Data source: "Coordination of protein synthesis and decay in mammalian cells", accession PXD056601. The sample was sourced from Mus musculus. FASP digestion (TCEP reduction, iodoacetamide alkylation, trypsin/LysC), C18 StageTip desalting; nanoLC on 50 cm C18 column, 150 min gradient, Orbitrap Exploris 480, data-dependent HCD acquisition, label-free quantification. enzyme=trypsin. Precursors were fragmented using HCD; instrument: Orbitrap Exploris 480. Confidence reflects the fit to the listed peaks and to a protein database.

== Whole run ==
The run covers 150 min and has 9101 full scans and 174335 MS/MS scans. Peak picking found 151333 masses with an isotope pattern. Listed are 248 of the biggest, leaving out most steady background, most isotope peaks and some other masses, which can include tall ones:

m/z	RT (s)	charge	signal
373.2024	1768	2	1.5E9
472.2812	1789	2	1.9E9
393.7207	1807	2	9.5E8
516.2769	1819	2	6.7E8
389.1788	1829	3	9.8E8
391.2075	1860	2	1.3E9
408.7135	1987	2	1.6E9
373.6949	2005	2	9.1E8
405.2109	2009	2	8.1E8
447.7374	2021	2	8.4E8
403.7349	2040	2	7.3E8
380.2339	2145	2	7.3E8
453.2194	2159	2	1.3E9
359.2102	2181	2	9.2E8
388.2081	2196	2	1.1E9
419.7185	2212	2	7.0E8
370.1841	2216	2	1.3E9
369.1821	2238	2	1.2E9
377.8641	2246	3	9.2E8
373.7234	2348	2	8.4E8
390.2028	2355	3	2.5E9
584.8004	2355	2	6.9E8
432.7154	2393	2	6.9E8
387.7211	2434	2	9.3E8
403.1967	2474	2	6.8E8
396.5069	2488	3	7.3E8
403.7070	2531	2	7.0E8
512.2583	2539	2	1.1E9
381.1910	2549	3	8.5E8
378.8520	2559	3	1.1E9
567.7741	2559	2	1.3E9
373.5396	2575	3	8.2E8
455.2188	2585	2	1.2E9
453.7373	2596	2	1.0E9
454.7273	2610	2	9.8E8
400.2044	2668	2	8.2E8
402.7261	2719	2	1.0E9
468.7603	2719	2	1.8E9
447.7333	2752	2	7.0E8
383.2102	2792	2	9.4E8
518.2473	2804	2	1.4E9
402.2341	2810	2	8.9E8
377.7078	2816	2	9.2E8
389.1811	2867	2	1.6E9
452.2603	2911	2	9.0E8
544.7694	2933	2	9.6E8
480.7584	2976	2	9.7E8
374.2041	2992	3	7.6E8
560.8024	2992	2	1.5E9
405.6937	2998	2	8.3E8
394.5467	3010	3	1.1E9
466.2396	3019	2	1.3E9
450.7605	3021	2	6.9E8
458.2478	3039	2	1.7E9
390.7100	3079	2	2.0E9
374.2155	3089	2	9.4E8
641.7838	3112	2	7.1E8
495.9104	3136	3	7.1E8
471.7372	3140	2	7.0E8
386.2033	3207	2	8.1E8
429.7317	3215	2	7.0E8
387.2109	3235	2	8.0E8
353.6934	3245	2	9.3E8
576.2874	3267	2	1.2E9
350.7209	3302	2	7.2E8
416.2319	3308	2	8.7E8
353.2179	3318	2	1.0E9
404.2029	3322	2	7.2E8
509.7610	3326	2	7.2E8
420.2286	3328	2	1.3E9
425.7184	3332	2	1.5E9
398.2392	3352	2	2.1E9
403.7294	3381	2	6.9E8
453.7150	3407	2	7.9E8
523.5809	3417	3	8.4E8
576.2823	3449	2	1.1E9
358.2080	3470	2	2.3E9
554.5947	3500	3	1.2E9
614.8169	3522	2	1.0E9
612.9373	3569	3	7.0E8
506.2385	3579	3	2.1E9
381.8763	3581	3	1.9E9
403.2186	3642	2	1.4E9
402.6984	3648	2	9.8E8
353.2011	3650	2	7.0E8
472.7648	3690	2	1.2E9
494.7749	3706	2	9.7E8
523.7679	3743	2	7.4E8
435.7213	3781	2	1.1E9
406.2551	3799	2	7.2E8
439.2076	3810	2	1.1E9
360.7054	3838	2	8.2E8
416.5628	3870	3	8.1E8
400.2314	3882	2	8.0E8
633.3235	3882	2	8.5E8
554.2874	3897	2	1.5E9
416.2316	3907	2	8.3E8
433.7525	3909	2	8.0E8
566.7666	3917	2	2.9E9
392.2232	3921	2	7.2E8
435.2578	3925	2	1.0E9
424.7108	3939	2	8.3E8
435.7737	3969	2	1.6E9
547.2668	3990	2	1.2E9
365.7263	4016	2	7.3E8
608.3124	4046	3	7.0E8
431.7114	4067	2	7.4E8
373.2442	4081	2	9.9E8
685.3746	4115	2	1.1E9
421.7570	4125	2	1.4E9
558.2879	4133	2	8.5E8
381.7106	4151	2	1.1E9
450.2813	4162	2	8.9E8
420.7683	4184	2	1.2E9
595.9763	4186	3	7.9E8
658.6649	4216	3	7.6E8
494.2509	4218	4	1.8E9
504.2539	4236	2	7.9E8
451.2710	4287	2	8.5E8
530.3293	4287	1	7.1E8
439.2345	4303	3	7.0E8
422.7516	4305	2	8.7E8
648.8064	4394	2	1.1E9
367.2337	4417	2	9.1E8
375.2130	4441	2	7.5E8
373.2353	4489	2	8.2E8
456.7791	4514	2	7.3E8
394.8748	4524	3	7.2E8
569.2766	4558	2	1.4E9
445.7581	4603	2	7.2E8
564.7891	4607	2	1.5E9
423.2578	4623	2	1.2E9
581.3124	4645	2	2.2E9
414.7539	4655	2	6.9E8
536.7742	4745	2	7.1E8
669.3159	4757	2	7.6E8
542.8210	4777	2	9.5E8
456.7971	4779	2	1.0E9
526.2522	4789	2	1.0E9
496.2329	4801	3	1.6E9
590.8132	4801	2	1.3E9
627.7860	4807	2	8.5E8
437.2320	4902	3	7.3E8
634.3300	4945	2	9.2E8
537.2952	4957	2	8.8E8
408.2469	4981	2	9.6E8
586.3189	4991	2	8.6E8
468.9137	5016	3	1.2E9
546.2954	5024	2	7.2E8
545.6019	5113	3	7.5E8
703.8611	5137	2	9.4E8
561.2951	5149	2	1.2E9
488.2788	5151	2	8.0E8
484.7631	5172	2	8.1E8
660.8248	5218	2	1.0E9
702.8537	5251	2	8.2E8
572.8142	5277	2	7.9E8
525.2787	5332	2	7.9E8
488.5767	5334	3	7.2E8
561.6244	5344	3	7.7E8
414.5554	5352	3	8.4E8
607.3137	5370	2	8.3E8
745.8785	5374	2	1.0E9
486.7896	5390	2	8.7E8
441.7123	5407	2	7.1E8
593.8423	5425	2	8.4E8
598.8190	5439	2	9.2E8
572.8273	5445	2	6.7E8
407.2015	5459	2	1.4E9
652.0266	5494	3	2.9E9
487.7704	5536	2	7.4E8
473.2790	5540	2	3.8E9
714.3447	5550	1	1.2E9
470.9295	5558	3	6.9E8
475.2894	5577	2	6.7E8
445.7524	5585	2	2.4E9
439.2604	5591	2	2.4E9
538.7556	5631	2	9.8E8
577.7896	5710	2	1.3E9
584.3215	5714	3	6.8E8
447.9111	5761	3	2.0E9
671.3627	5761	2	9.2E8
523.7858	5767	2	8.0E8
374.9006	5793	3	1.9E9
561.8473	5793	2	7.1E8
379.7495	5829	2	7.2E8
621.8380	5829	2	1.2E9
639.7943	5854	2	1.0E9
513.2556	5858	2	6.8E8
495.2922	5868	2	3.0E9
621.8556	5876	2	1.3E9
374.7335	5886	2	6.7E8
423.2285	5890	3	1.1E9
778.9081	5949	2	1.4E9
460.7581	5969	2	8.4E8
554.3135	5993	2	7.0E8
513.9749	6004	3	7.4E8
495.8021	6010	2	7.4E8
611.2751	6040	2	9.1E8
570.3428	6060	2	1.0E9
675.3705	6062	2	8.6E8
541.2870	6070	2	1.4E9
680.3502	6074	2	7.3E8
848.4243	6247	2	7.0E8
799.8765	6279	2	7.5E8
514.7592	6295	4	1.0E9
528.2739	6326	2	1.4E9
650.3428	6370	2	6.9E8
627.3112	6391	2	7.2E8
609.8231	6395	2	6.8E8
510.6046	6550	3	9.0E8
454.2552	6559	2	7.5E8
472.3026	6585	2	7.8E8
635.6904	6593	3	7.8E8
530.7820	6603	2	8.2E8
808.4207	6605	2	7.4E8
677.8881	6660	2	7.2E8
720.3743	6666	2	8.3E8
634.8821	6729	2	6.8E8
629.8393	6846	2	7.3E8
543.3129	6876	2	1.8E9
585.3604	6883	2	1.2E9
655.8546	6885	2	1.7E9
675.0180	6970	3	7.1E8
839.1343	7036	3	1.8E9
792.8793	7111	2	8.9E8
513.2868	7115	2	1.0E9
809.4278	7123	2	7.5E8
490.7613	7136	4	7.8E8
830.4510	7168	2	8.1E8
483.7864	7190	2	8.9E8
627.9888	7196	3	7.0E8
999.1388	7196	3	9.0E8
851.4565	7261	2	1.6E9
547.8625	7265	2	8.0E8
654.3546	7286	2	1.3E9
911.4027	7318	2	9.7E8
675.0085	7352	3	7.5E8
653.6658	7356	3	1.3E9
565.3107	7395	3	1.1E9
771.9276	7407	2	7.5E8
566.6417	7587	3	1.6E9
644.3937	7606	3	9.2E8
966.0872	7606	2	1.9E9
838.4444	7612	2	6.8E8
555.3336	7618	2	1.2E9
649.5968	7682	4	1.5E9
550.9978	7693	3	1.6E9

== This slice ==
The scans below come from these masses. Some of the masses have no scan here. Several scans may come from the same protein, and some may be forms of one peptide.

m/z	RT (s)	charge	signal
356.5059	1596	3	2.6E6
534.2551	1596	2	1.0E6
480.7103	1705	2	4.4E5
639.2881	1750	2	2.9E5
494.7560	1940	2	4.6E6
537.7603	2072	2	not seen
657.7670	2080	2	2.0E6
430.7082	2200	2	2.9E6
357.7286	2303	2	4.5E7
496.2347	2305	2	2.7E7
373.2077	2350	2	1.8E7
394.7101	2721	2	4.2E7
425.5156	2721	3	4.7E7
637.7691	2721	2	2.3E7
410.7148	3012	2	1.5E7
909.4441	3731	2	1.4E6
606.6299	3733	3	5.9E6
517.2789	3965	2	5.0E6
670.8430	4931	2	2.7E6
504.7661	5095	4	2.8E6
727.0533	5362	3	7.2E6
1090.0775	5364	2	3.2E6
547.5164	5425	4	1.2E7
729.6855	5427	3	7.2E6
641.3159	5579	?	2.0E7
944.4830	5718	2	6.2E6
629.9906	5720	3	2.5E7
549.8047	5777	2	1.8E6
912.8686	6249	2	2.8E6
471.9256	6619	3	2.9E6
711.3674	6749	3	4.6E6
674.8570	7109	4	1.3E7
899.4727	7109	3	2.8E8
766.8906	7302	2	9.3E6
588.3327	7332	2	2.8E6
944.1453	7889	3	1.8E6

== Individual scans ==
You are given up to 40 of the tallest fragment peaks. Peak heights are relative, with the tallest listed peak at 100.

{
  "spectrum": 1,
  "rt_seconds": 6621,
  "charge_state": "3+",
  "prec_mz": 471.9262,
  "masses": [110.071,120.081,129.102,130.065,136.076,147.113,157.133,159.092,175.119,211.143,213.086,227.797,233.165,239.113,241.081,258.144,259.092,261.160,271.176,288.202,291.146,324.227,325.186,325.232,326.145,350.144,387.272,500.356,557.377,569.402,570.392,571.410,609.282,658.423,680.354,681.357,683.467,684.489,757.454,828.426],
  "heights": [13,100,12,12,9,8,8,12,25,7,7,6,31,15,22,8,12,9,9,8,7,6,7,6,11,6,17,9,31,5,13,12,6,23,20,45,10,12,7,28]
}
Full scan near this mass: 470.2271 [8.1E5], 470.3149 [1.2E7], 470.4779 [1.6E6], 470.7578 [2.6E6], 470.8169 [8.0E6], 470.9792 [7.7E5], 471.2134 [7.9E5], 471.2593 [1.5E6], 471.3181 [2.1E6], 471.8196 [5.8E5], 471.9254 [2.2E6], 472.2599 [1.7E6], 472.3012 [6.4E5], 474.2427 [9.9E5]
Leading candidate: THSPWFTGLVLR
Confidence: very strong, 99%
Competing matches: none found
Source protein: Lipase maturation factor 2 (Lmf2, Q8C3X8)
Fragment annotation:
y1 175.119
y2 288.202
y3 387.272
y4 500.356
y5 557.377
y6 658.423
b2 239.113
b3 326.145
b5 609.282
y2-NH3 271.176
imm. H 110.071
imm. F 120.081
imm. W 159.092

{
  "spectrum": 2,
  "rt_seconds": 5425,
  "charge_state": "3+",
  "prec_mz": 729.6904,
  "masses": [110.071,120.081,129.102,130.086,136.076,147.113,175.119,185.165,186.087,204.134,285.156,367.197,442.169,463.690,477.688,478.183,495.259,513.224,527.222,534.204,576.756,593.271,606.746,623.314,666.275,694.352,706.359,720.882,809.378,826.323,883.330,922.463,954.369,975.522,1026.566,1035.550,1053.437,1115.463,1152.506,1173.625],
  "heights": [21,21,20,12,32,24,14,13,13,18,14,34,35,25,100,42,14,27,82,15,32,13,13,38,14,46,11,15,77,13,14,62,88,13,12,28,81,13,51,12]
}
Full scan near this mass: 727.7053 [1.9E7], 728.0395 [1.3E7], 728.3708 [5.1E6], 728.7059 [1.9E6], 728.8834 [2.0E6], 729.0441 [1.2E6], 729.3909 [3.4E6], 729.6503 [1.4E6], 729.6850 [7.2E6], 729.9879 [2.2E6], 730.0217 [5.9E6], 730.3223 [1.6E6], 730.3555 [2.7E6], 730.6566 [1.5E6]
Leading candidate: DGSHHYEGAVVILDAGAQYGK
Confidence: very strong, 99%
Competing matches: none found
Source protein: GMP synthase [glutamine-hydrolyzing] (Gmps, Q3THK7)
Fragment annotation:
y1 147.113
y2 204.134
y3 367.197
y4 495.259
y6 623.314
y7 694.352
y8 809.378
y9 922.463
y10 1035.550
b5 534.204
b8 883.330
b8²⁺ 442.169
b9 954.369
b9²⁺ 477.688
b10 1053.437
b10²⁺ 527.222
b11 1152.506
b11²⁺ 576.756
y1-H2O 129.102
y1-NH3 130.086
imm. H 110.071
imm. Y 136.076

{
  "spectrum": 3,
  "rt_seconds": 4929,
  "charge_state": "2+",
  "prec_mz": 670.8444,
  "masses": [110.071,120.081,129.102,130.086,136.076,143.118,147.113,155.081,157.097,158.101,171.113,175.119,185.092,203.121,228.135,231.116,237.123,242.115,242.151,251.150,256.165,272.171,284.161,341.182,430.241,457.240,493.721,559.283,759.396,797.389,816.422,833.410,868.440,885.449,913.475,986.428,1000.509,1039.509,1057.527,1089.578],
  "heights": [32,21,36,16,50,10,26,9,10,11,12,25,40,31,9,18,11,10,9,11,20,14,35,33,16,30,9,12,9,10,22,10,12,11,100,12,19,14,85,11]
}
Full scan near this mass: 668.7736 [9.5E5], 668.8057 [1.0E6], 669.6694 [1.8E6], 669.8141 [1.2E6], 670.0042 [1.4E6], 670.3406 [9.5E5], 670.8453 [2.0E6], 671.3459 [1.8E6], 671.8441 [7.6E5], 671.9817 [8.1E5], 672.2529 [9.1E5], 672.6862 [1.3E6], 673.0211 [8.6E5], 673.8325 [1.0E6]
Leading candidate: [Acetyl]-AAVGSPGSLESAPR
Confidence: very strong, 99%
Competing matches: none found
Source protein: Queuine tRNA-ribosyltransferase catalytic subunit 1 (Qtrt1, Q9JMA2)
Fragment annotation:
y1 175.119
y2 272.171
y4 430.241
y5 559.283
y7 759.396
y8 816.422
y9 913.475
y9²⁺ 457.240
y10 1000.509
y11 1057.527
b2 185.092
b3 284.161
b4 341.182
y11-H2O 1039.509
a2 157.097
a3 256.165
int. AV-CO 143.118
int. PG 155.081
int. AV 171.113
int. AVG 228.135
int. GSP 242.115

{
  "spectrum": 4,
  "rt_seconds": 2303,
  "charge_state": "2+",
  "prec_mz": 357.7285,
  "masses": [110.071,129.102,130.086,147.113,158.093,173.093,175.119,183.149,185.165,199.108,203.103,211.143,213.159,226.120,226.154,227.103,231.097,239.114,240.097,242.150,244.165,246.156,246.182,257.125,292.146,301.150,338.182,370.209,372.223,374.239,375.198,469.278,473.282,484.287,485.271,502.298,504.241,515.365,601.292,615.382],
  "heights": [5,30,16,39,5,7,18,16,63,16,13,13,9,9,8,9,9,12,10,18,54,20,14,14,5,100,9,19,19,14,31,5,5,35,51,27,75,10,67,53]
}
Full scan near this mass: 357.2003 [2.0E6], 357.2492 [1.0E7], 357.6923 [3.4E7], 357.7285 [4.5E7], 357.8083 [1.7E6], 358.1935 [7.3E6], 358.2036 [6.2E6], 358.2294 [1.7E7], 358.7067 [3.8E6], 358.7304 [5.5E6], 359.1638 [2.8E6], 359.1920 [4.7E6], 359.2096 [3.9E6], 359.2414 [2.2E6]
Leading candidate: QAGLVVK
Confidence: strong, 90%
Competing matches: none found
Source protein: Krev interaction trapped protein 1 (Krit1, Q6S5J6)
Fragment annotation:
y1 147.113
y2 246.182
b3 257.125
b4 370.209
b5 469.278
y1-H2O 129.102
y1-NH3 130.086
b3-H2O 239.114
b3-NH3 240.097

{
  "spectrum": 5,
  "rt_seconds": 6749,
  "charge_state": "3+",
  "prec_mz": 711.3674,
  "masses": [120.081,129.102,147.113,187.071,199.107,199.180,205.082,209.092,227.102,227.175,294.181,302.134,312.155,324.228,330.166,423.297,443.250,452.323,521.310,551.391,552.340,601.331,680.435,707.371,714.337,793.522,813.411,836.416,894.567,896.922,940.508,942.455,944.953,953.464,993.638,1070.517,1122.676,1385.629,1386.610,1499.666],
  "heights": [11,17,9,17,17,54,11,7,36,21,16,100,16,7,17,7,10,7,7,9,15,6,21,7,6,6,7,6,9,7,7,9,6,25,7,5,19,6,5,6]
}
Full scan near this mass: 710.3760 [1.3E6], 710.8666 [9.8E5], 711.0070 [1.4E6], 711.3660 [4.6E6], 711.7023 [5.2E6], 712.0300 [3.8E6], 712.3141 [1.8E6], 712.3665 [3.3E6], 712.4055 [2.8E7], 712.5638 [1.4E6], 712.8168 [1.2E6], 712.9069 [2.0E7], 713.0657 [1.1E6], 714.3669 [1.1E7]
Leading candidate: LILADREEVEQEADNIFK
Confidence: strong, 90%
Competing matches: none found
Source protein: Diphthine methyl ester synthase (Dph5, Q9CWQ0)
Fragment annotation:
y1 147.113
y2 294.181
y4 521.310
y6 707.371
y7 836.416
y15²⁺ 896.922
y16²⁺ 953.464
b2 227.175
b8 940.508
y1-H2O 129.102
y16-NH3²⁺ 944.953
a2 199.180
imm. F 120.081

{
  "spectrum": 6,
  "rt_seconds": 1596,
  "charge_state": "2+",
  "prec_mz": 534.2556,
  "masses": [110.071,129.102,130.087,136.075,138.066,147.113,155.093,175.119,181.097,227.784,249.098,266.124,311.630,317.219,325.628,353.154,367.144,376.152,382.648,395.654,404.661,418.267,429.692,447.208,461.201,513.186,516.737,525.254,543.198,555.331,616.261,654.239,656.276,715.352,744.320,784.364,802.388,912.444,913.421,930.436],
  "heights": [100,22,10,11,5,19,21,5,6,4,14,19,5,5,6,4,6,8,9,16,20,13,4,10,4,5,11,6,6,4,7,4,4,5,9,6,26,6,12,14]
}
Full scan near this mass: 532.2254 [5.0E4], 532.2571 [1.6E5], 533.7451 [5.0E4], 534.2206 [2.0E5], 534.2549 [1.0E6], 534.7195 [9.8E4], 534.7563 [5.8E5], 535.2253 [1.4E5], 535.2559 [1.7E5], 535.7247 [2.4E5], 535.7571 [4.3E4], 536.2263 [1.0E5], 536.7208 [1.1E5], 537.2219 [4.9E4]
Leading candidate: HQSC[Carbamidomethyl]HTGIK
Confidence: very strong, 99%
Competing matches: none found
Source protein: Vascular endothelial zinc finger 1 (Vezf1, Q9Z162)
Fragment annotation:
y1 147.113
y3 317.219
y4 418.267
y5 555.331
y6 715.352
y7 802.388
y8 930.436
b2 266.124
b3 353.154
b4 513.186
b5²⁺ 325.628
b6²⁺ 376.152
b7²⁺ 404.661
b8²⁺ 461.201
y1-H2O 129.102
y1-NH3 130.087
y7-H2O 784.364
y8-H2O 912.444
y8-NH3 913.421
b2-NH3 249.098
b6-H2O²⁺ 367.144
b7-H2O²⁺ 395.654
precursor-H2O²⁺ 525.254
imm. H 110.071

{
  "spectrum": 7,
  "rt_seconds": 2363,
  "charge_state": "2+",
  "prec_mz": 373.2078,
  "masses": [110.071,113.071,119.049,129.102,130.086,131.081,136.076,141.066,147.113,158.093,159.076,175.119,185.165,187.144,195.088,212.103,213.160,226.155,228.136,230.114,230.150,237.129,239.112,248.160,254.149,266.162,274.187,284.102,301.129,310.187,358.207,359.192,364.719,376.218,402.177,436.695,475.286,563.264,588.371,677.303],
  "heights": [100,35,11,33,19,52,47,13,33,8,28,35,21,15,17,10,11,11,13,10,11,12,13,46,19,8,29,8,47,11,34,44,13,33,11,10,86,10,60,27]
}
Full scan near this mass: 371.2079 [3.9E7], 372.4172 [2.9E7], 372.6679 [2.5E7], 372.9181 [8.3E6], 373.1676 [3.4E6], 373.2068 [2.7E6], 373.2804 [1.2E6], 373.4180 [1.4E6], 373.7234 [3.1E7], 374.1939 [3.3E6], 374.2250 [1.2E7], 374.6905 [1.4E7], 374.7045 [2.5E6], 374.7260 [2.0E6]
Leading candidate: VEEAGLK
Confidence: weak, 60%
Competing matches: other (weak, 40%)
Source protein: E3 ubiquitin-protein ligase RNF123 (Rnf123, Q5XPI3), if the peptide is right
Fragment annotation:
y1 147.113
y1-H2O 129.102
y1-NH3 130.086

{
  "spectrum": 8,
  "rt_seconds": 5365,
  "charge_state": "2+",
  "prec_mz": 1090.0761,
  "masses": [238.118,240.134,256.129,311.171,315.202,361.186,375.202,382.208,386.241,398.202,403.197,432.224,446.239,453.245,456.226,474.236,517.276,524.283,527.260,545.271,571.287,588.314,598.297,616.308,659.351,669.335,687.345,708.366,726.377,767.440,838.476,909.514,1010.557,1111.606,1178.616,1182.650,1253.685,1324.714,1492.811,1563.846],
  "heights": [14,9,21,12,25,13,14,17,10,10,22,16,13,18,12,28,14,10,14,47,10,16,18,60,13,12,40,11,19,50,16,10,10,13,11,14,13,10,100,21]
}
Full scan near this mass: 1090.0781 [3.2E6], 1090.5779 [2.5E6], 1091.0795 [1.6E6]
Leading candidate: PSAFAAAAPAAAATTAAPAAAAAPAK
Confidence: very strong, 99%
Competing matches: none found
Source protein: Large ribosomal subunit protein uL10 (Rplp0, P14869)
Fragment annotation:
y3 315.202
y4 386.241
y9 767.440
y10 838.476
y11 909.514
y12 1010.557
y13 1111.606
y14 1182.650
y15 1253.685
y16 1324.714
y18 1492.811
y19 1563.846
b3 256.129
b4 403.197
b5 474.236
b6 545.271
b7 616.308
b8 687.345
b3-H2O 238.118
b5-H2O 456.226
b6-H2O 527.260
b7-H2O 598.297
b8-H2O 669.335
a4 375.202
a5 446.239
a6 517.276
a7 588.314
a8 659.351
int. AAP 240.134
int. AAAP 311.171
int. AFAA 361.186
int. PAAAA 382.208
int. PAAAAA 453.245

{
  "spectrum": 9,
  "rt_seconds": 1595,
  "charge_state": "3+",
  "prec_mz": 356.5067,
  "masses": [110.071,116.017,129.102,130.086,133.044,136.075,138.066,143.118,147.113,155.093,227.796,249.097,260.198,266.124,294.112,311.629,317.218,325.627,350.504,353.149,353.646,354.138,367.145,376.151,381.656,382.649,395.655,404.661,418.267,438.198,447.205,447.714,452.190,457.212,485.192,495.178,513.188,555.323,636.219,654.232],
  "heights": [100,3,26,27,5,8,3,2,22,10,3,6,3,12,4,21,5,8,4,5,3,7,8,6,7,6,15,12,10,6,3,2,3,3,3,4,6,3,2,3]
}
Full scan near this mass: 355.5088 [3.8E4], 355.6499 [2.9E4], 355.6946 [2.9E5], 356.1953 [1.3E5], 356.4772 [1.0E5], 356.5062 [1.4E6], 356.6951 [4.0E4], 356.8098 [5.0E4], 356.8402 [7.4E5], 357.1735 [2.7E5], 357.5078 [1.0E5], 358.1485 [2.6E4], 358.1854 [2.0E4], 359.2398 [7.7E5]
Same neutral mass as scan 6, in a different charge state and at about the same time. Recurring here: that scan's b4, b5²⁺, b6²⁺, b7²⁺, y1, y3, y4 and y5.
Leading candidate: HQSC[Carbamidomethyl]HTGIK
Confidence: very strong, 99%
Competing matches: none found
Source protein: Vascular endothelial zinc finger 1 (Vezf1, Q9Z162)
Fragment annotation:
y1 147.113
y2 260.198
y3 317.218
y4 418.267
y5 555.323
b2 266.124
b4 513.188
b5²⁺ 325.627
b6²⁺ 376.151
b7²⁺ 404.661
y1-H2O 129.102
y1-NH3 130.086
y8-NH3²⁺ 457.212
b2-NH3 249.097
b4-H2O 495.178
b6-H2O²⁺ 367.145
b7-H2O²⁺ 395.655
a4 485.192
precursor-H2O³⁺ 350.504
imm. H 110.071
imm. C(cam) 133.044

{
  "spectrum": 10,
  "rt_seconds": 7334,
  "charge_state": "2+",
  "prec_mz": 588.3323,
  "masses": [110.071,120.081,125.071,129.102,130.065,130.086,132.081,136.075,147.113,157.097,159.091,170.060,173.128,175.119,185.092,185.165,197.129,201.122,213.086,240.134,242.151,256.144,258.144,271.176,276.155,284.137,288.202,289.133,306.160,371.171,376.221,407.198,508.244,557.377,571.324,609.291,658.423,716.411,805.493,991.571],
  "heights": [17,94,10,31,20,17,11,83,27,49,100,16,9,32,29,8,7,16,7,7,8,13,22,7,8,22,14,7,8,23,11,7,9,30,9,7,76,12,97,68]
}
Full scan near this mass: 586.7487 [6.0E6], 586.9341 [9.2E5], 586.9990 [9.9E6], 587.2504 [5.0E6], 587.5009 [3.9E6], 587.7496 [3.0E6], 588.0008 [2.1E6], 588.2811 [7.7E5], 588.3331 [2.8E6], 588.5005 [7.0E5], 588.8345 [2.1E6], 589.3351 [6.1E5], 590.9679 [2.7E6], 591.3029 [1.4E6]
Against scan 1, the neutral mass is about 238.11 Da lighter. Recurring here: scan 1's y1, y2, y5 and y6. Shifted by that mass: scan 1's b5 to 371.171 (b3 here).
Leading candidate: SPWFTGLVLR
Confidence: very strong, 99%
Competing matches: none found
Source protein: Lipase maturation factor 2 (Lmf2, Q8C3X8)
Fragment annotation:
y1 175.119
y2 288.202
y5 557.377
y6 658.423
y7 805.493
y8 991.571
b2 185.092
b3 371.171
y2-NH3 271.176
a2 157.097
int. PW-CO 256.144
int. PW 284.137
imm. F 120.081
imm. W 159.091

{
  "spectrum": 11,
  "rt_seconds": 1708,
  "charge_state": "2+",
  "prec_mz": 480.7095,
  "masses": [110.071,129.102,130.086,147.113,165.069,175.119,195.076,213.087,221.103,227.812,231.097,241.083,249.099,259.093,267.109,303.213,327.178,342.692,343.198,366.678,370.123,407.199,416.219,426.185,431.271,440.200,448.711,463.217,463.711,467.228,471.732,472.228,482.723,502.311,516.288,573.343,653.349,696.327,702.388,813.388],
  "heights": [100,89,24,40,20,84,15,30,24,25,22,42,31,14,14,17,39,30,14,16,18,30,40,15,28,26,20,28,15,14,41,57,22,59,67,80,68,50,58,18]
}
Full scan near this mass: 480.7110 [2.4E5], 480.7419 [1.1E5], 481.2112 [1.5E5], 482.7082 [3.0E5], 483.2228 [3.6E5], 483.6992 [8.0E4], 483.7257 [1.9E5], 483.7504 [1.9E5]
Leading candidate: M[Oxidation]C[Carbamidomethyl]HNINR
Confidence: very strong, 98%
Competing matches: none found
Source protein: GMP synthase [glutamine-hydrolyzing] (Gmps, Q3THK7)
Fragment annotation:
y1 175.119
y4 516.288
y5 653.349
y5²⁺ 327.178
y6 813.388
y6²⁺ 407.199
precursor-CH4SO²⁺ 448.711
imm. H 110.071

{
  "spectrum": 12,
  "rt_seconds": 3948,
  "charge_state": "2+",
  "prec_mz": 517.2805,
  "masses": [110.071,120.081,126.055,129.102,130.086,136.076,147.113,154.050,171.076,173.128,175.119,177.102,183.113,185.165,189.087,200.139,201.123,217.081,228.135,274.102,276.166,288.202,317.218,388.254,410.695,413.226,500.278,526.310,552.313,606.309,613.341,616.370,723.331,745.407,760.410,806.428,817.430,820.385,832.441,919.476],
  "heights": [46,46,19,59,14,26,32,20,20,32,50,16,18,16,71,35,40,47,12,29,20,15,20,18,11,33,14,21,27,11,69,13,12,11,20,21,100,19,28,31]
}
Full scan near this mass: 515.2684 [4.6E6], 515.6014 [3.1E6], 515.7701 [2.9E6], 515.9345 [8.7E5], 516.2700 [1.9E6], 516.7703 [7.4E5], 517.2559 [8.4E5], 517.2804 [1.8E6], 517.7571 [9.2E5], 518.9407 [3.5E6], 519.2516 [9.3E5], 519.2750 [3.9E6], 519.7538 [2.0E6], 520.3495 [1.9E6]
Leading candidate: LSSEEVAGLK at M+1
Confidence: strong, 90%
Competing matches: none found
Source protein: tRNA (uracil-5-)-methyltransferase homolog A (Trmt2a, Q8BNV1)
Fragment annotation:
y1 147.113
y3 317.218
y4 388.254
y6 616.370
y7 745.407
y8 832.441
y9 919.476
b2 201.123
y1-H2O 129.102
y1-NH3 130.086
b2-H2O 183.113
a2 173.128
int. VAG 228.135

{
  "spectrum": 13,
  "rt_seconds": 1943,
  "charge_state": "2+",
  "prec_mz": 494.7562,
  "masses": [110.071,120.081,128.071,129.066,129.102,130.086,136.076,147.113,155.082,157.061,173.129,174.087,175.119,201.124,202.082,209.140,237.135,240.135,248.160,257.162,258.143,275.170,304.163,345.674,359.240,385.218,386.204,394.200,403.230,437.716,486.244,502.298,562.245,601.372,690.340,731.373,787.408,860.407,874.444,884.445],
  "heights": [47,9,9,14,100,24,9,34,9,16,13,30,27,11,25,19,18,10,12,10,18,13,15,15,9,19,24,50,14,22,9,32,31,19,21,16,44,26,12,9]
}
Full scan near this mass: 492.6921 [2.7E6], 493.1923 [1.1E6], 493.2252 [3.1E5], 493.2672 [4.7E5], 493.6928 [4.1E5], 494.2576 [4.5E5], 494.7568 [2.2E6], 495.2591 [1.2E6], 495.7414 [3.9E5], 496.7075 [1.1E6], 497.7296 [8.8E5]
Leading candidate: NSGEVVQQK
Confidence: strong, 90%
Competing matches: KEQEDLAR (very weak, 5%)
The fragments do not clearly separate these candidates.
Fragment annotation for the first candidate:
y1 147.113
y2 275.170
y3 403.230
y4 502.298
y5 601.372
b2 202.082
y1-H2O 129.102
y1-NH3 130.086
y2-H2O 257.162
y2-NH3 258.143
y3-NH3 386.204
y7-H2O²⁺ 385.218
a2 174.087
precursor-NH3²⁺ 486.244

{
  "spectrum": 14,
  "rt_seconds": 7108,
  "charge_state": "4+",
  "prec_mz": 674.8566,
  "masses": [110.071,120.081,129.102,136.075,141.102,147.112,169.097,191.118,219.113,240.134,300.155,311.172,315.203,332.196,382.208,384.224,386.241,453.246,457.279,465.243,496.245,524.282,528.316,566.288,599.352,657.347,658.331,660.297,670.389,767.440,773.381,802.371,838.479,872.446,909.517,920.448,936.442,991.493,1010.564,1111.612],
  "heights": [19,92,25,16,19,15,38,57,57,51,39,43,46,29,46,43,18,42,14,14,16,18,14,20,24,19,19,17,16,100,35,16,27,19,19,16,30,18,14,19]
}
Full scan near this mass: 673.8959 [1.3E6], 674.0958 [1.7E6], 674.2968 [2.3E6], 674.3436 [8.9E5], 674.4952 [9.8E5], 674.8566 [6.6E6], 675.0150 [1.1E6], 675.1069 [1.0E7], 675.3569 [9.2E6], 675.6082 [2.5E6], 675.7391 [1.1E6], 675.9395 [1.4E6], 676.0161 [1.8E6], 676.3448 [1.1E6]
Relative to scan 8, the neutral mass is about 517.26 Da heavier. The peaks in common include that scan's y3, y4, y9, y10, y11, y12 and y13. Moved by the same mass: that scan's b3 to 773.381 (b8 here), b4 to 920.448 (b9 here), b5 to 991.493 (b10 here).
Leading candidate: AFLADPSAFAAAAPAAAATTAAPAAAAAPAK
Confidence: very strong, 99%
Competing matches: none found
Source protein: Large ribosomal subunit protein uL10 (Rplp0, P14869)
Fragment annotation:
y1 147.112
y3 315.203
y4 386.241
y5 457.279
y6 528.316
y7 599.352
y8 670.389
y9 767.440
y9²⁺ 384.224
y10 838.479
y11 909.517
y12 1010.564
y13 1111.612
b2 219.113
b3 332.196
b8 773.381
b9 920.448
b10 991.493
y1-H2O 129.102
a2 191.118
int. AP-CO 141.102
int. AP 169.097
int. AAP 240.134
int. LAD 300.155
int. AAAP 311.172
int. PAAAA 382.208
int. PAAAAA 453.246
imm. F 120.081

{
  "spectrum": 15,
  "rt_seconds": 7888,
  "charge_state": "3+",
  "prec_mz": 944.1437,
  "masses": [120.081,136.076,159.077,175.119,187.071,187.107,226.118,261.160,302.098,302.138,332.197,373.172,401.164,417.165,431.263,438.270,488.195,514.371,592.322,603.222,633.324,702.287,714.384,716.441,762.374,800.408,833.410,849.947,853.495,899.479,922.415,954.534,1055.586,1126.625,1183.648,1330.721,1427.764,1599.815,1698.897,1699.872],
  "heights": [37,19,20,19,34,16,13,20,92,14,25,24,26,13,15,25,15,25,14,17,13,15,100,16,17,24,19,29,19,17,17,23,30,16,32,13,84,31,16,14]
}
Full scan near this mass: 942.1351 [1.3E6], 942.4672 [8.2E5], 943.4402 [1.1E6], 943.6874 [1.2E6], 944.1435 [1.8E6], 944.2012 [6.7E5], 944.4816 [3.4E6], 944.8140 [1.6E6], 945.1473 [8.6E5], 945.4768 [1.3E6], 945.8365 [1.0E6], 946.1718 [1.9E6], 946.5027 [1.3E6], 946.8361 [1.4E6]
Leading candidate: DADVSDVAFLVVGDPFGATTHSDLILR
Confidence: very strong, 99%
Competing matches: none found
Source protein: Diphthine methyl ester synthase (Dph5, Q9CWQ0)
Fragment annotation:
y1 175.119
y4 514.371
y6 716.441
y7 853.495
y8 954.534
y9 1055.586
y10 1126.625
y11 1183.648
y11²⁺ 592.322
y12 1330.721
y13 1427.764
y13²⁺ 714.384
y15 1599.815
y15²⁺ 800.408
y16 1698.897
y16²⁺ 849.947
y17²⁺ 899.479
b2 187.071
b3 302.098
b4 401.164
b5 488.195
b6 603.222
b7 702.287
a2 159.077
a4 373.172
int. VS 187.107
int. FL 261.160
int. AFL 332.197
int. DVSD 417.165
int. VAFL 431.263
imm. F 120.081

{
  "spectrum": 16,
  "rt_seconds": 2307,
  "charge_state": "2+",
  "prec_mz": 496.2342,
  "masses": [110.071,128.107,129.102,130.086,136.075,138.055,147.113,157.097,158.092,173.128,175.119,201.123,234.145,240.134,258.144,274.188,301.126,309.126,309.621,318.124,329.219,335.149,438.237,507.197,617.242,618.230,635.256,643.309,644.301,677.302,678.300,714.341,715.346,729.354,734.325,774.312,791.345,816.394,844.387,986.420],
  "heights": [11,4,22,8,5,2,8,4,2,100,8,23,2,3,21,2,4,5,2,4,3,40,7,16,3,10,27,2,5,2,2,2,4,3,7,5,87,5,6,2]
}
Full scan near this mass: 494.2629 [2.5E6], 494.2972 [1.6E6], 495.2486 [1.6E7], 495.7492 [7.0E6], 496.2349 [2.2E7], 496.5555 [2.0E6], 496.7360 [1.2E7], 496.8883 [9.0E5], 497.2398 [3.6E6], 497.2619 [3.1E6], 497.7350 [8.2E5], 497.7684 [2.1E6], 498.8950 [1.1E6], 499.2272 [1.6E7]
Leading candidate: TVGVQGDC[Carbamidomethyl]R
Confidence: very strong, 99%
Competing matches: none found
Source protein: GMP synthase [glutamine-hydrolyzing] (Gmps, Q3THK7)
Fragment annotation:
y1 175.119
y2 335.149
y4 507.197
y5 635.256
y6 734.325
y7 791.345
b2 201.123
b3 258.144
y1-NH3 158.092
y2-NH3 318.124
y5-H2O 617.242
y5-NH3 618.230
y5-H2O²⁺ 309.126
y5-NH3²⁺ 309.621
y7-NH3 774.312
b3-H2O 240.134
a2 173.128
int. VG-CO 129.102
int. VG 157.097

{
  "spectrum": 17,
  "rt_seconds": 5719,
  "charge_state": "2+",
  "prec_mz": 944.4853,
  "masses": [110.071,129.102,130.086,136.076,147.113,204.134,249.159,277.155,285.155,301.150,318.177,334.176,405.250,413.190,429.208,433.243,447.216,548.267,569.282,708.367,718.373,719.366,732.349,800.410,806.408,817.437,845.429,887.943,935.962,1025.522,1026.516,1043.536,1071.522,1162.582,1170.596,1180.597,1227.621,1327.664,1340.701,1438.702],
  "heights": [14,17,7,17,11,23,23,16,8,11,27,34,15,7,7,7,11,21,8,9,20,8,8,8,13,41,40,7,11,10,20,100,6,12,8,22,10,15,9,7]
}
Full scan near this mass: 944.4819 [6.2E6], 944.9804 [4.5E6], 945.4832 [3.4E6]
Leading candidate: LYGVQFHPEVGLTENGK
Confidence: very strong, 99%
Competing matches: none found
Source protein: GMP synthase [glutamine-hydrolyzing] (Gmps, Q3THK7)
Fragment annotation:
y1 147.113
y2 204.134
y3 318.177
y4 447.216
y5 548.267
y7 718.373
y8 817.437
y10 1043.536
y11 1180.597
y12 1327.664
y15²⁺ 806.408
y16²⁺ 887.943
b2 277.155
b3 334.176
b4 433.243
b6 708.367
b7 845.429
b9 1071.522
b10 1170.596
b11 1227.621
b12 1340.701
y1-H2O 129.102
y1-NH3 130.086
y3-NH3 301.150
y4-H2O 429.208
y8-NH3 800.410
y10-H2O 1025.522
y10-NH3 1026.516
y11-H2O 1162.582
y13-NH3 1438.702
y13-H2O²⁺ 719.366
a2 249.159
a4 405.250
precursor-NH3²⁺ 935.962
int. GVQ 285.155
int. QFH 413.190
imm. H 110.071
imm. Y 136.076

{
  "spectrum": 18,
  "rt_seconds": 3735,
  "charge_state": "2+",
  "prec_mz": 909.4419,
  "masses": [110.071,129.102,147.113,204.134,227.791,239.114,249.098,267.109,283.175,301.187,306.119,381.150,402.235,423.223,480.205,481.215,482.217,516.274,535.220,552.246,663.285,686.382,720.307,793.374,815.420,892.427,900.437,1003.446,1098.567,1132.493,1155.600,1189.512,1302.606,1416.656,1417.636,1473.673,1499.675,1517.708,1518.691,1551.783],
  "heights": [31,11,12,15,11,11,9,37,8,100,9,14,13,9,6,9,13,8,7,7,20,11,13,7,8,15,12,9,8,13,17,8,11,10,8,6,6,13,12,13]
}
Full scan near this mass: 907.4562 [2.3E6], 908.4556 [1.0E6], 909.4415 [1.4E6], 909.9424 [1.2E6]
Leading candidate: HEGGPGQGPSVEGLNTPGK
Confidence: very strong, 99%
Competing matches: none found
Source protein: ADP-ribosylation factor GTPase-activating protein 3 (Arfgap3, Q9D8S3)
Fragment annotation:
y1 147.113
y2 204.134
y3 301.187
y4 402.235
y5 516.274
y7 686.382
y8 815.420
y11 1098.567
y12 1155.600
y17 1551.783
b2 267.109
b4 381.150
b6 535.220
b7 663.285
b8 720.307
b11 1003.446
b12 1132.493
b13 1189.512
b14 1302.606
b15 1416.656
b16 1517.708
y1-H2O 129.102
y3-H2O 283.175
b2-H2O 249.098
b3-H2O 306.119
b16-H2O 1499.675
a2 239.114
precursor-H2O²⁺ 900.437
imm. H 110.071

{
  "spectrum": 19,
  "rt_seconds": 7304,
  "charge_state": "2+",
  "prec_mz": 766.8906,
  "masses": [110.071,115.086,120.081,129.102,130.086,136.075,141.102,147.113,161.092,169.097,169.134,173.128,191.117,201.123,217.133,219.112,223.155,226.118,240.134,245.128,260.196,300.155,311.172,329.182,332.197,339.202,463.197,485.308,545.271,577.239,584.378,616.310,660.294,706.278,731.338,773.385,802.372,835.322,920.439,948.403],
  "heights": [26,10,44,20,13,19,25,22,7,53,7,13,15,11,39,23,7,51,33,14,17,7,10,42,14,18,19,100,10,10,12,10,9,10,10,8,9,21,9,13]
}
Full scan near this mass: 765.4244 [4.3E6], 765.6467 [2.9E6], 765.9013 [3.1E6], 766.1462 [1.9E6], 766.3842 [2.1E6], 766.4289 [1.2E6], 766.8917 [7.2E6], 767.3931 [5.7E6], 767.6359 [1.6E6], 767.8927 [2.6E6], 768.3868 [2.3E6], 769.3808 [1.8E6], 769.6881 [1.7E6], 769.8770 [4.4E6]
Against scan 14, this peptide measures about 1163.63 Da lighter. Recurring here: scan 14's b2, b3 and b8.
Leading candidate: AFLADPSAFAAAAPAAA
Confidence: strong, 90%
Competing matches: none found
Source protein: Large ribosomal subunit protein uL10 (Rplp0, P14869)
Fragment annotation:
y2 161.092
y4 329.182
b2 219.112
b3 332.197
b8 773.385
y4-H2O 311.172
a2 191.117
imm. F 120.081

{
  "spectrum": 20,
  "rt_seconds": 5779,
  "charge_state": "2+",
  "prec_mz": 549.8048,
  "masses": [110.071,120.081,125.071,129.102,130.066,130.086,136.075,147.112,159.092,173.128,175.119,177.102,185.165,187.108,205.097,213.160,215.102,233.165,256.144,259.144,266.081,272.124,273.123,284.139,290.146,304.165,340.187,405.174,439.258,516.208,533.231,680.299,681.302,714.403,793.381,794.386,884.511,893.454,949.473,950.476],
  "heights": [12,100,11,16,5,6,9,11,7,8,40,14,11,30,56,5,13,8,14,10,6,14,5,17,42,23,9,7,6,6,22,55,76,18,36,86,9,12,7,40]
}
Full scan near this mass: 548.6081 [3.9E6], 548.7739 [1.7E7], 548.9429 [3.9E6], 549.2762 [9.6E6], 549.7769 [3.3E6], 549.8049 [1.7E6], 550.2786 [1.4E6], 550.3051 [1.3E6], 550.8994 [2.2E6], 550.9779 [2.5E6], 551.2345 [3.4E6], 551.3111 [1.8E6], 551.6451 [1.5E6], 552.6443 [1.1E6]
Leading candidate: DVGLPLEVEK
Confidence: strong, 90%
Competing matches: none found
Source protein: Krev interaction trapped protein 1 (Krit1, Q6S5J6)
Fragment annotation:
y1 147.112
y6 714.403
y8 884.511
b2 215.102
b3 272.124
y1-H2O 129.102
y1-NH3 130.086
a2 187.108
Likely co-fragmented peptide: FGVLFQDDR [z=2] - y1 175.119, b2 205.097, y2 290.146, b3 304.165, y3 405.174, y4 533.231, y5 680.299, y6 793.381, y8 949.473

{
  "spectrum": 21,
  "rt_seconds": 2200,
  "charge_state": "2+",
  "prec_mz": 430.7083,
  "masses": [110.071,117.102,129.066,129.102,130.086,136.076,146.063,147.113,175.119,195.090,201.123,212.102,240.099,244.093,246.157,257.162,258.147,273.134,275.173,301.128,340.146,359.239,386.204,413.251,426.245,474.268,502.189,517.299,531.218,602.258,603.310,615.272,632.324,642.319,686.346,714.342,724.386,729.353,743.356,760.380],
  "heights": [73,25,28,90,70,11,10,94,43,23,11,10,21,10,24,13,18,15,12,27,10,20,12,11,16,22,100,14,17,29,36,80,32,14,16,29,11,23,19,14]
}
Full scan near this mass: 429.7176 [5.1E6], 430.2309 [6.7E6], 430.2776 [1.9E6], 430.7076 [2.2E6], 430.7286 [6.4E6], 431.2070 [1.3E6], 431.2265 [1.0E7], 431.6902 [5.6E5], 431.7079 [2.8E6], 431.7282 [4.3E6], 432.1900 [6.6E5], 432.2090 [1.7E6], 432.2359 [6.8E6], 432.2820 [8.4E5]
Leading candidate: EQEQAQK
Confidence: strong, 85%
Competing matches: other (very weak, 15%)
Fragment annotation:
y1 147.113
y2 275.173
y4 474.268
y5 603.310
y1-H2O 129.102
y1-NH3 130.086
y2-H2O 257.162
y2-NH3 258.147
y6-NH3 714.342
b2-H2O 240.099

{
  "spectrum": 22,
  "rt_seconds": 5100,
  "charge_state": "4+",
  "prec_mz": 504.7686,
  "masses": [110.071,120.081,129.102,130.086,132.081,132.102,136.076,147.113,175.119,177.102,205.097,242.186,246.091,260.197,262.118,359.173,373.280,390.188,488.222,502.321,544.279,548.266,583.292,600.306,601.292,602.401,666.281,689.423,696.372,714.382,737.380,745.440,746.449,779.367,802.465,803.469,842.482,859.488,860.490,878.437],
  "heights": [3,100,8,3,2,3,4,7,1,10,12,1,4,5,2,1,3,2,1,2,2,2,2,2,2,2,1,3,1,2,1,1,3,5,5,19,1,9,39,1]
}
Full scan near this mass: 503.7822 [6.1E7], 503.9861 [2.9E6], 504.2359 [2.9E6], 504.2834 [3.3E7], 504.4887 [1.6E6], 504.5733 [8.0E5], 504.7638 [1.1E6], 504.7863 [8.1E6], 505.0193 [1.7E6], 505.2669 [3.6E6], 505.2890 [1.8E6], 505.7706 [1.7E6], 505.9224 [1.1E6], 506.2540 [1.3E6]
Leading candidate: APENFSQNWKALQELLK
Confidence: strong, 90%
Competing matches: none found
Fragment annotation:
y1 147.113
y2 260.197
y3 373.280
y4 502.321
y1-H2O 129.102
y1-NH3 130.086
y2-H2O 242.186
int. NF 262.118
imm. F 120.081

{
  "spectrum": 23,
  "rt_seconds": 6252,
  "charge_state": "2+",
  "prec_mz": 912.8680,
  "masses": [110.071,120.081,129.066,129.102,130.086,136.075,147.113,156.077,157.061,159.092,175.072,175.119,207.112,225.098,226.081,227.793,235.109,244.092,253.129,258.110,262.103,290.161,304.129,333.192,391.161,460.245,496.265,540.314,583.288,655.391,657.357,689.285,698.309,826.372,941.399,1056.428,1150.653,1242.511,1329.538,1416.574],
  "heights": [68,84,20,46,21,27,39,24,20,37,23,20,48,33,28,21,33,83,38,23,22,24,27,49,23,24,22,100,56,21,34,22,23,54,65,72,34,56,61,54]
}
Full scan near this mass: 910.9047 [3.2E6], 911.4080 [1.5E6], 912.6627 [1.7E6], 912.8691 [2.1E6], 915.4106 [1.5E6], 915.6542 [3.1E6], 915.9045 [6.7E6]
Leading candidate: SSSFSSWDDGADSYWK
Confidence: very strong, 99%
Competing matches: none found
Source protein: ADP-ribosylation factor GTPase-activating protein 3 (Arfgap3, Q9D8S3)
Fragment annotation:
y1 147.113
y2 333.192
y4 583.288
y5 698.309
y7 826.372
y8 941.399
y9 1056.428
y10 1242.511
y11 1329.538
y12 1416.574
b2 175.072
b3 262.103
y1-H2O 129.102
y1-NH3 130.086
b2-H2O 157.061
b3-H2O 244.092
b4-H2O 391.161
int. GA 129.066
int. SF-CO 207.112
int. SF 235.109
imm. F 120.081
imm. Y 136.075
imm. W 159.092

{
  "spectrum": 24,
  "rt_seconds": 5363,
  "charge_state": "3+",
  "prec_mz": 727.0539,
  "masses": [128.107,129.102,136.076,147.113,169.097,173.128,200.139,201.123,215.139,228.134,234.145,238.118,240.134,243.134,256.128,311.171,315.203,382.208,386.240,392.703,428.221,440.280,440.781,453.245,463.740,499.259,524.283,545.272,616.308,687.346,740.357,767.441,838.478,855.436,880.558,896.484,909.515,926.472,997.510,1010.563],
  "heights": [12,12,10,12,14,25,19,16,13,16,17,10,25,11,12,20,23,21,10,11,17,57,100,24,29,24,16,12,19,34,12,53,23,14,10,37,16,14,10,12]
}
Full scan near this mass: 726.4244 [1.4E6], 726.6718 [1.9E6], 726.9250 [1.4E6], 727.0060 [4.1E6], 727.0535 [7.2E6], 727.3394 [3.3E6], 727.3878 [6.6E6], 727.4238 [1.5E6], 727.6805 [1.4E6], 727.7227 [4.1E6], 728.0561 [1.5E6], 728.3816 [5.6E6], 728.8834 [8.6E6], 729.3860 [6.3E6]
The same neutral mass as scan 8, in a different charge state and at about the same time. Shared peaks include scan 8's b7, b8, y3, y4, y9, y10, y11 and y12.
Leading candidate: PSAFAAAAPAAAATTAAPAAAAAPAK
Confidence: very strong, 99%
Competing matches: none found
Source protein: Large ribosomal subunit protein uL10 (Rplp0, P14869)
Fragment annotation:
y1 147.113
y3 315.203
y4 386.240
y9 767.441
y10 838.478
y11 909.515
y12 1010.563
b3 256.128
b6 545.272
b7 616.308
b8 687.346
b10 855.436
b11 926.472
b12 997.510
y1-H2O 129.102
y2-H2O 200.139
y2-NH3 201.123
b3-H2O 238.118
a3 228.134
int. AAP 240.134
int. AAAP 311.171
int. PAAAA 382.208
int. PAAAAA 453.245

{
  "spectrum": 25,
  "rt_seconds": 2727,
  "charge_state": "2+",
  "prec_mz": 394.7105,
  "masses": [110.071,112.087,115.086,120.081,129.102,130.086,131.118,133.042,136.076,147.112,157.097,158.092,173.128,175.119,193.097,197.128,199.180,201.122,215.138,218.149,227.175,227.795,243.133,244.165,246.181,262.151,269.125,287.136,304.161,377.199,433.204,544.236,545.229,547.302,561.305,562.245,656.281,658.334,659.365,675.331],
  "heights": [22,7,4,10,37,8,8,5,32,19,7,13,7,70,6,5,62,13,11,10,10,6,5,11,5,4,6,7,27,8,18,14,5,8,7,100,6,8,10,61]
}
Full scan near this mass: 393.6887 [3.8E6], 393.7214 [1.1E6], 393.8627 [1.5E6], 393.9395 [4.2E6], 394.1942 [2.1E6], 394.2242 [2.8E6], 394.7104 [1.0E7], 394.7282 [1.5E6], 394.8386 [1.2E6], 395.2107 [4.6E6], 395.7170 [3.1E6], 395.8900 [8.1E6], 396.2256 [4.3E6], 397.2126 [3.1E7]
Leading candidate: IEEQAAK
Confidence: very weak, 30%
Competing matches: IEQDGVK (very weak, 25%); other (weak, 45%)
The fragments do not clearly separate these candidates.
Source protein: Complement C5 (C5, P06684), if the peptide is right
Fragment annotation for the first candidate:
y1 147.112
y2 218.149
y6 675.331
b2 243.133
y1-H2O 129.102
y1-NH3 130.086
y2-NH3 201.122
a2 215.138

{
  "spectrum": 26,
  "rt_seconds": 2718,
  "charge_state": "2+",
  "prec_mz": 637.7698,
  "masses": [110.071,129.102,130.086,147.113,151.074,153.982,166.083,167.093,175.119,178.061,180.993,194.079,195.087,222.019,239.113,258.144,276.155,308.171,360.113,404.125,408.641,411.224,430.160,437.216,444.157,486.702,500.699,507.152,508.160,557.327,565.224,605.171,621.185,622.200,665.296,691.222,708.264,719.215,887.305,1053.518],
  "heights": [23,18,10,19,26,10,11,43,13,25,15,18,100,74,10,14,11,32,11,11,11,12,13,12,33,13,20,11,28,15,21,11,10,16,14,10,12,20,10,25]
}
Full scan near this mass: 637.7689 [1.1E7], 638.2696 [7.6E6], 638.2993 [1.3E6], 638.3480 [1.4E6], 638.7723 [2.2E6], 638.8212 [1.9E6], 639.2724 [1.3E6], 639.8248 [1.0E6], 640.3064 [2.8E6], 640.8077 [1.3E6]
Leading candidate: GHLENNPALEK + an iron(III) ion in place of three protons (+52.911 Da) (site open)
Confidence: strong, 90%
Competing matches: none found
Source protein: Large ribosomal subunit protein uL10 (Rplp0, P14869)
Fragment annotation:
y1 147.113
y2 276.155
y5 557.327
b2 195.087
b3 308.171
y1-H2O 129.102
y1-NH3 130.086
y2-H2O 258.144
a2 167.093
int. PALE 411.224
imm. H 110.071

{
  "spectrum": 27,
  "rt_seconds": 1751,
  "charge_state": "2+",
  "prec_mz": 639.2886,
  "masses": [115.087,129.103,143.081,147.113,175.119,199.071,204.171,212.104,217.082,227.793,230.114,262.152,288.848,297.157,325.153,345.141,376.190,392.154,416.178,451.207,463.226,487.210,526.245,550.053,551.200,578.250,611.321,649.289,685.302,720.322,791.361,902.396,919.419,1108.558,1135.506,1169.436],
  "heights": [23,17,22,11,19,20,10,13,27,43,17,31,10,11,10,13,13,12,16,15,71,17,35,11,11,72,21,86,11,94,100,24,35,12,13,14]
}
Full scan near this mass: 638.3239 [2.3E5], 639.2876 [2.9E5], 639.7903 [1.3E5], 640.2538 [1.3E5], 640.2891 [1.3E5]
Leading candidate: AASEQAAAN[Deamidated]SNSR
Confidence: weak, 55%
Competing matches: AASEQAAANSN[Deamidated]SR (weak, 40%)
Localization is not certain.
Source protein: Lipase maturation factor 2 (Lmf2, Q8C3X8)
Fragment annotation for the first candidate:
y1 175.119
y2 262.152
y3 376.190
y4 463.226
y5 578.250
y6 649.289
y6²⁺ 325.153
y7 720.322
y8 791.361
y9 919.419
y11 1135.506
b2 143.081
b3 230.114
b5 487.210
b10 902.396
y9-H2O²⁺ 451.207
b3-H2O 212.104
a2 115.087
int. SE-H2O 199.071
int. SE 217.082
int. SEQ 345.141
int. ASEQ 416.178

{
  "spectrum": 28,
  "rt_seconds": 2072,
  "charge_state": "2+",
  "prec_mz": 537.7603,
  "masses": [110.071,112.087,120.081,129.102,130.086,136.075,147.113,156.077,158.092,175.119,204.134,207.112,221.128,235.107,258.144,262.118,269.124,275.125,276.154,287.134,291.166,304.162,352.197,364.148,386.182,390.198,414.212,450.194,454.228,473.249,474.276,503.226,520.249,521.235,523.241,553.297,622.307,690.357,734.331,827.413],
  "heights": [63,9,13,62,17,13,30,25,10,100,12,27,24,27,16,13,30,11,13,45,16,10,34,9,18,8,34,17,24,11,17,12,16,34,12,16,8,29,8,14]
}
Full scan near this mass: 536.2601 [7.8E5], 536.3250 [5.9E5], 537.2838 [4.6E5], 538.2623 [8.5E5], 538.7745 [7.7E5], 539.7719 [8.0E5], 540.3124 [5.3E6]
Leading candidate: QEREDELR
Confidence: strong, 85%
Competing matches: other (very weak, 15%)
Source protein: CLK4-associating serine/arginine rich protein (Clasrp, Q8CFC7)
Fragment annotation:
y1 175.119
b3 414.212
y1-NH3 158.092
imm. R-NH3 112.087
Likely co-fragmented peptide: TFHHVYSGK [z=2] - y1 147.113, y2 204.134, y3 291.166, b3 386.182, y4 454.228, b4 523.241, y5 553.297, b5 622.307, y6 690.357, y7 827.413

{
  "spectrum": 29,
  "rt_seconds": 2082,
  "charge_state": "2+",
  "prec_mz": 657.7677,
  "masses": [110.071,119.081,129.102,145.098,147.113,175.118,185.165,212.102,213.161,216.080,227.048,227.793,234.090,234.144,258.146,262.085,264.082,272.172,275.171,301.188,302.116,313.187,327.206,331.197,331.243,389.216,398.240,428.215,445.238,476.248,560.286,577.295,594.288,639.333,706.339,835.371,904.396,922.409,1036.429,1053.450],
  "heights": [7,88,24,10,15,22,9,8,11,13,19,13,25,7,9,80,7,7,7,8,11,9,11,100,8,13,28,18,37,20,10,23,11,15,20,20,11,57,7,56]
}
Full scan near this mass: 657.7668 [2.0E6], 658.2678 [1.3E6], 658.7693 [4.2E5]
Leading candidate: TC[Carbamidomethyl]MSEETSNQK
Confidence: very strong, 99%
Competing matches: none found
Source protein: Vascular endothelial zinc finger 1 (Vezf1, Q9Z162)
Fragment annotation:
y1 147.113
y2 275.171
y3 389.216
y4 476.248
y5 577.295
y6 706.339
y7 835.371
y8 922.409
y9 1053.450
b2 262.085
y1-H2O 129.102
y2-NH3 258.146
y8-H2O 904.396
y9-NH3 1036.429
a2 234.090

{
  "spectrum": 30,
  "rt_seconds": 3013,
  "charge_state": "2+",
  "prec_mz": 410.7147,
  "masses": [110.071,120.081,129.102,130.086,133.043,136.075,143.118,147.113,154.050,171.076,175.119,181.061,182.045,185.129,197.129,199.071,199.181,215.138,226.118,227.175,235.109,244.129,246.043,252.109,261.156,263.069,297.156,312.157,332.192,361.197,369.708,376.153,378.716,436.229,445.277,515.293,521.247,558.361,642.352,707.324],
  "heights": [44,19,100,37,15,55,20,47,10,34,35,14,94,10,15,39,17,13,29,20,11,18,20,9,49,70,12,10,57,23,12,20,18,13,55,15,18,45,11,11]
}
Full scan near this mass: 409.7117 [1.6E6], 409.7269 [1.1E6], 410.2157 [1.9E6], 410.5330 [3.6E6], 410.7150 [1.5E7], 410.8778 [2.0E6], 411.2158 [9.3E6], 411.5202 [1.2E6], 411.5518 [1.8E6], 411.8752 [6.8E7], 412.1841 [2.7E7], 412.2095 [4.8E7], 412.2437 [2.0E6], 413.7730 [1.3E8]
Leading candidate: DM[Oxidation]LLANK
Confidence: very strong, 99%
Competing matches: none found
Source protein: Large ribosomal subunit protein uL10 (Rplp0, P14869)
Fragment annotation:
y1 147.113
y2 261.156
y3 332.192
y4 445.277
y5 558.361
b2 263.069
b3 376.153
y1-H2O 129.102
y1-NH3 130.086
y2-NH3 244.129
b2-CH4SO 199.071
b3-CH4SO 312.157
precursor-CH4SO²⁺ 378.716

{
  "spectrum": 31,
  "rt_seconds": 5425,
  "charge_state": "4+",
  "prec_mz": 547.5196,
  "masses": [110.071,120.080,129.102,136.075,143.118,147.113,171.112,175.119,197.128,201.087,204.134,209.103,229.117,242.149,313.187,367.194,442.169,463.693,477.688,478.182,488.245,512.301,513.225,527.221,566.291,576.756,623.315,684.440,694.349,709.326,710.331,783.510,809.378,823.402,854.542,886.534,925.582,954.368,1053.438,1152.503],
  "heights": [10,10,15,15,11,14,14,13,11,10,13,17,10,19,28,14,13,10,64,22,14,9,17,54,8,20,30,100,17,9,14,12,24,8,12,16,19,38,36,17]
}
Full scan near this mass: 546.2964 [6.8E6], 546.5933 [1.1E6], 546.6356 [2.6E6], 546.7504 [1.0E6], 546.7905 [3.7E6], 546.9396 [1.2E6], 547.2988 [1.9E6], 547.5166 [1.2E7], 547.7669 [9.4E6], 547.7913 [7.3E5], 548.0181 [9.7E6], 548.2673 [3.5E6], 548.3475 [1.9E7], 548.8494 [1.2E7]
The same neutral mass as scan 2, in a different charge state and at about the same time. The peaks in common include scan 2's b11, b11²⁺, y1, y2, y3, y6, y7 and y8.
Leading candidate: DGSHHYEGAVVILDAGAQYGK
Confidence: very strong, 99%
Competing matches: none found
Source protein: GMP synthase [glutamine-hydrolyzing] (Gmps, Q3THK7)
Fragment annotation:
y1 147.113
y2 204.134
y3 367.194
y5 566.291
y6 623.315
y7 694.349
y8 809.378
b8²⁺ 442.169
b9 954.368
b9²⁺ 477.688
b10 1053.438
b10²⁺ 527.221
b11 1152.503
b11²⁺ 576.756
y1-H2O 129.102
int. LD 229.117
imm. H 110.071
imm. Y 136.075
Likely co-fragmented peptide: VAAAVPVIISR [z=2] - b2 171.112, y1 175.119, b3 242.149, b4 313.187, y6 684.440, y7 783.510, y8 854.542, y9 925.582

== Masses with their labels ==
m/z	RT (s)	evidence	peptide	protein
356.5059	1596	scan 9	HQSC[Carbamidomethyl]HTGIK	Vezf1
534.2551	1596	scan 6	HQSC[Carbamidomethyl]HTGIK	Vezf1
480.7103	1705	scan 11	M[Oxidation]C[Carbamidomethyl]HNINR	Gmps
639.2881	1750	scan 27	AASEQAAAN[Deamidated]SNSR (site uncertain)	Lmf2
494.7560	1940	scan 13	NSGEVVQQK	-
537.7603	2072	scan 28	QEREDELR	Clasrp
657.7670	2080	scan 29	TC[Carbamidomethyl]MSEETSNQK	Vezf1
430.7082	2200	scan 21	EQEQAQK	-
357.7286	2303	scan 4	QAGLVVK	Krit1
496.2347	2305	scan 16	TVGVQGDC[Carbamidomethyl]R	Gmps
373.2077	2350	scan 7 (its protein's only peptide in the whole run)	VEEAGLK (uncertain)	Rnf123, if the peptide is right (rests on one peptide)
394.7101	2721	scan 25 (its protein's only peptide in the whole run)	IEEQAAK (only a guess)	C5, if the peptide is right (rests on one peptide)
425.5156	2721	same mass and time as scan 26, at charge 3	GHLENNPALEK plus an iron(III) ion in place of three protons (+52.911 Da), site not determined	Rplp0
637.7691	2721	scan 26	GHLENNPALEK, carrying an iron(III) ion in place of three protons (+52.911 Da) at an undetermined site	Rplp0
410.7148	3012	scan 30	DM[Oxidation]LLANK	Rplp0
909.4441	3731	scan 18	HEGGPGQGPSVEGLNTPGK	Arfgap3
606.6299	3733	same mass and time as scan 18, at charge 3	HEGGPGQGPSVEGLNTPGK	Arfgap3
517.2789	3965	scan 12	LSSEEVAGLK at M+1	Trmt2a
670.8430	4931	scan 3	[Acetyl]-AAVGSPGSLESAPR	Qtrt1
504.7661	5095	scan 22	APENFSQNWKALQELLK	-
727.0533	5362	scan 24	PSAFAAAAPAAAATTAAPAAAAAPAK	Rplp0
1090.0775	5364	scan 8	PSAFAAAAPAAAATTAAPAAAAAPAK	Rplp0
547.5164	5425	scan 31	DGSHHYEGAVVILDAGAQYGK	Gmps
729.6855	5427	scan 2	DGSHHYEGAVVILDAGAQYGK	Gmps
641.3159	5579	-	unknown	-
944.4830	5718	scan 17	LYGVQFHPEVGLTENGK	Gmps
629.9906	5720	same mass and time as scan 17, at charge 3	LYGVQFHPEVGLTENGK	Gmps
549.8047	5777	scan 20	DVGLPLEVEK	Krit1
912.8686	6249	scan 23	SSSFSSWDDGADSYWK	Arfgap3
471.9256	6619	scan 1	THSPWFTGLVLR	Lmf2
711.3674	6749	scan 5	LILADREEVEQEADNIFK	Dph5
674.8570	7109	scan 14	AFLADPSAFAAAAPAAAATTAAPAAAAAPAK	Rplp0
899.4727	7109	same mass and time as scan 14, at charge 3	AFLADPSAFAAAAPAAAATTAAPAAAAAPAK	Rplp0
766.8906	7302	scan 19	AFLADPSAFAAAAPAAA	Rplp0
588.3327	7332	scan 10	SPWFTGLVLR	Lmf2
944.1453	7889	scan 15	DADVSDVAFLVVGDPFGATTHSDLILR	Dph5

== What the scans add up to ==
- Scans 1, 10 and 27: 3 peptides of Lipase maturation factor 2 (Lmf2, Q8C3X8). These scans cover residues 516-527 and 681-693 of its 702 residues.
- Scans 2, 11, 16, 17 and 31: 4 peptides of GMP synthase [glutamine-hydrolyzing] (Gmps, Q3THK7). These scans cover residues 19-39, 184-200, 516-524 and 553-559 of its 693 residues.
- Scans 4 and 20: 2 peptides of Krev interaction trapped protein 1 (Krit1, Q6S5J6). These scans cover residues 511-520 and 714-720 of its 736 residues.
- Scans 5 and 15: 2 peptides of Diphthine methyl ester synthase (Dph5, Q9CWQ0). These scans cover residues 53-97 of its 281 residues.
- Scans 6, 9 and 29: 2 peptides of Vascular endothelial zinc finger 1 (Vezf1, Q9Z162). These scans cover residues 92-100 and 326-336 of its 518 residues.
- Scans 8, 14, 19, 24, 26 and 30: 5 peptides of Large ribosomal subunit protein uL10 (Rplp0, P14869). These scans cover residues 67-77, 100-106 and 267-297 of its 317 residues.
- Scans 18 and 23: 2 peptides of ADP-ribosylation factor GTPase-activating protein 3 (Arfgap3, Q9D8S3). These scans cover residues 187-205 and 372-387 of its 523 residues.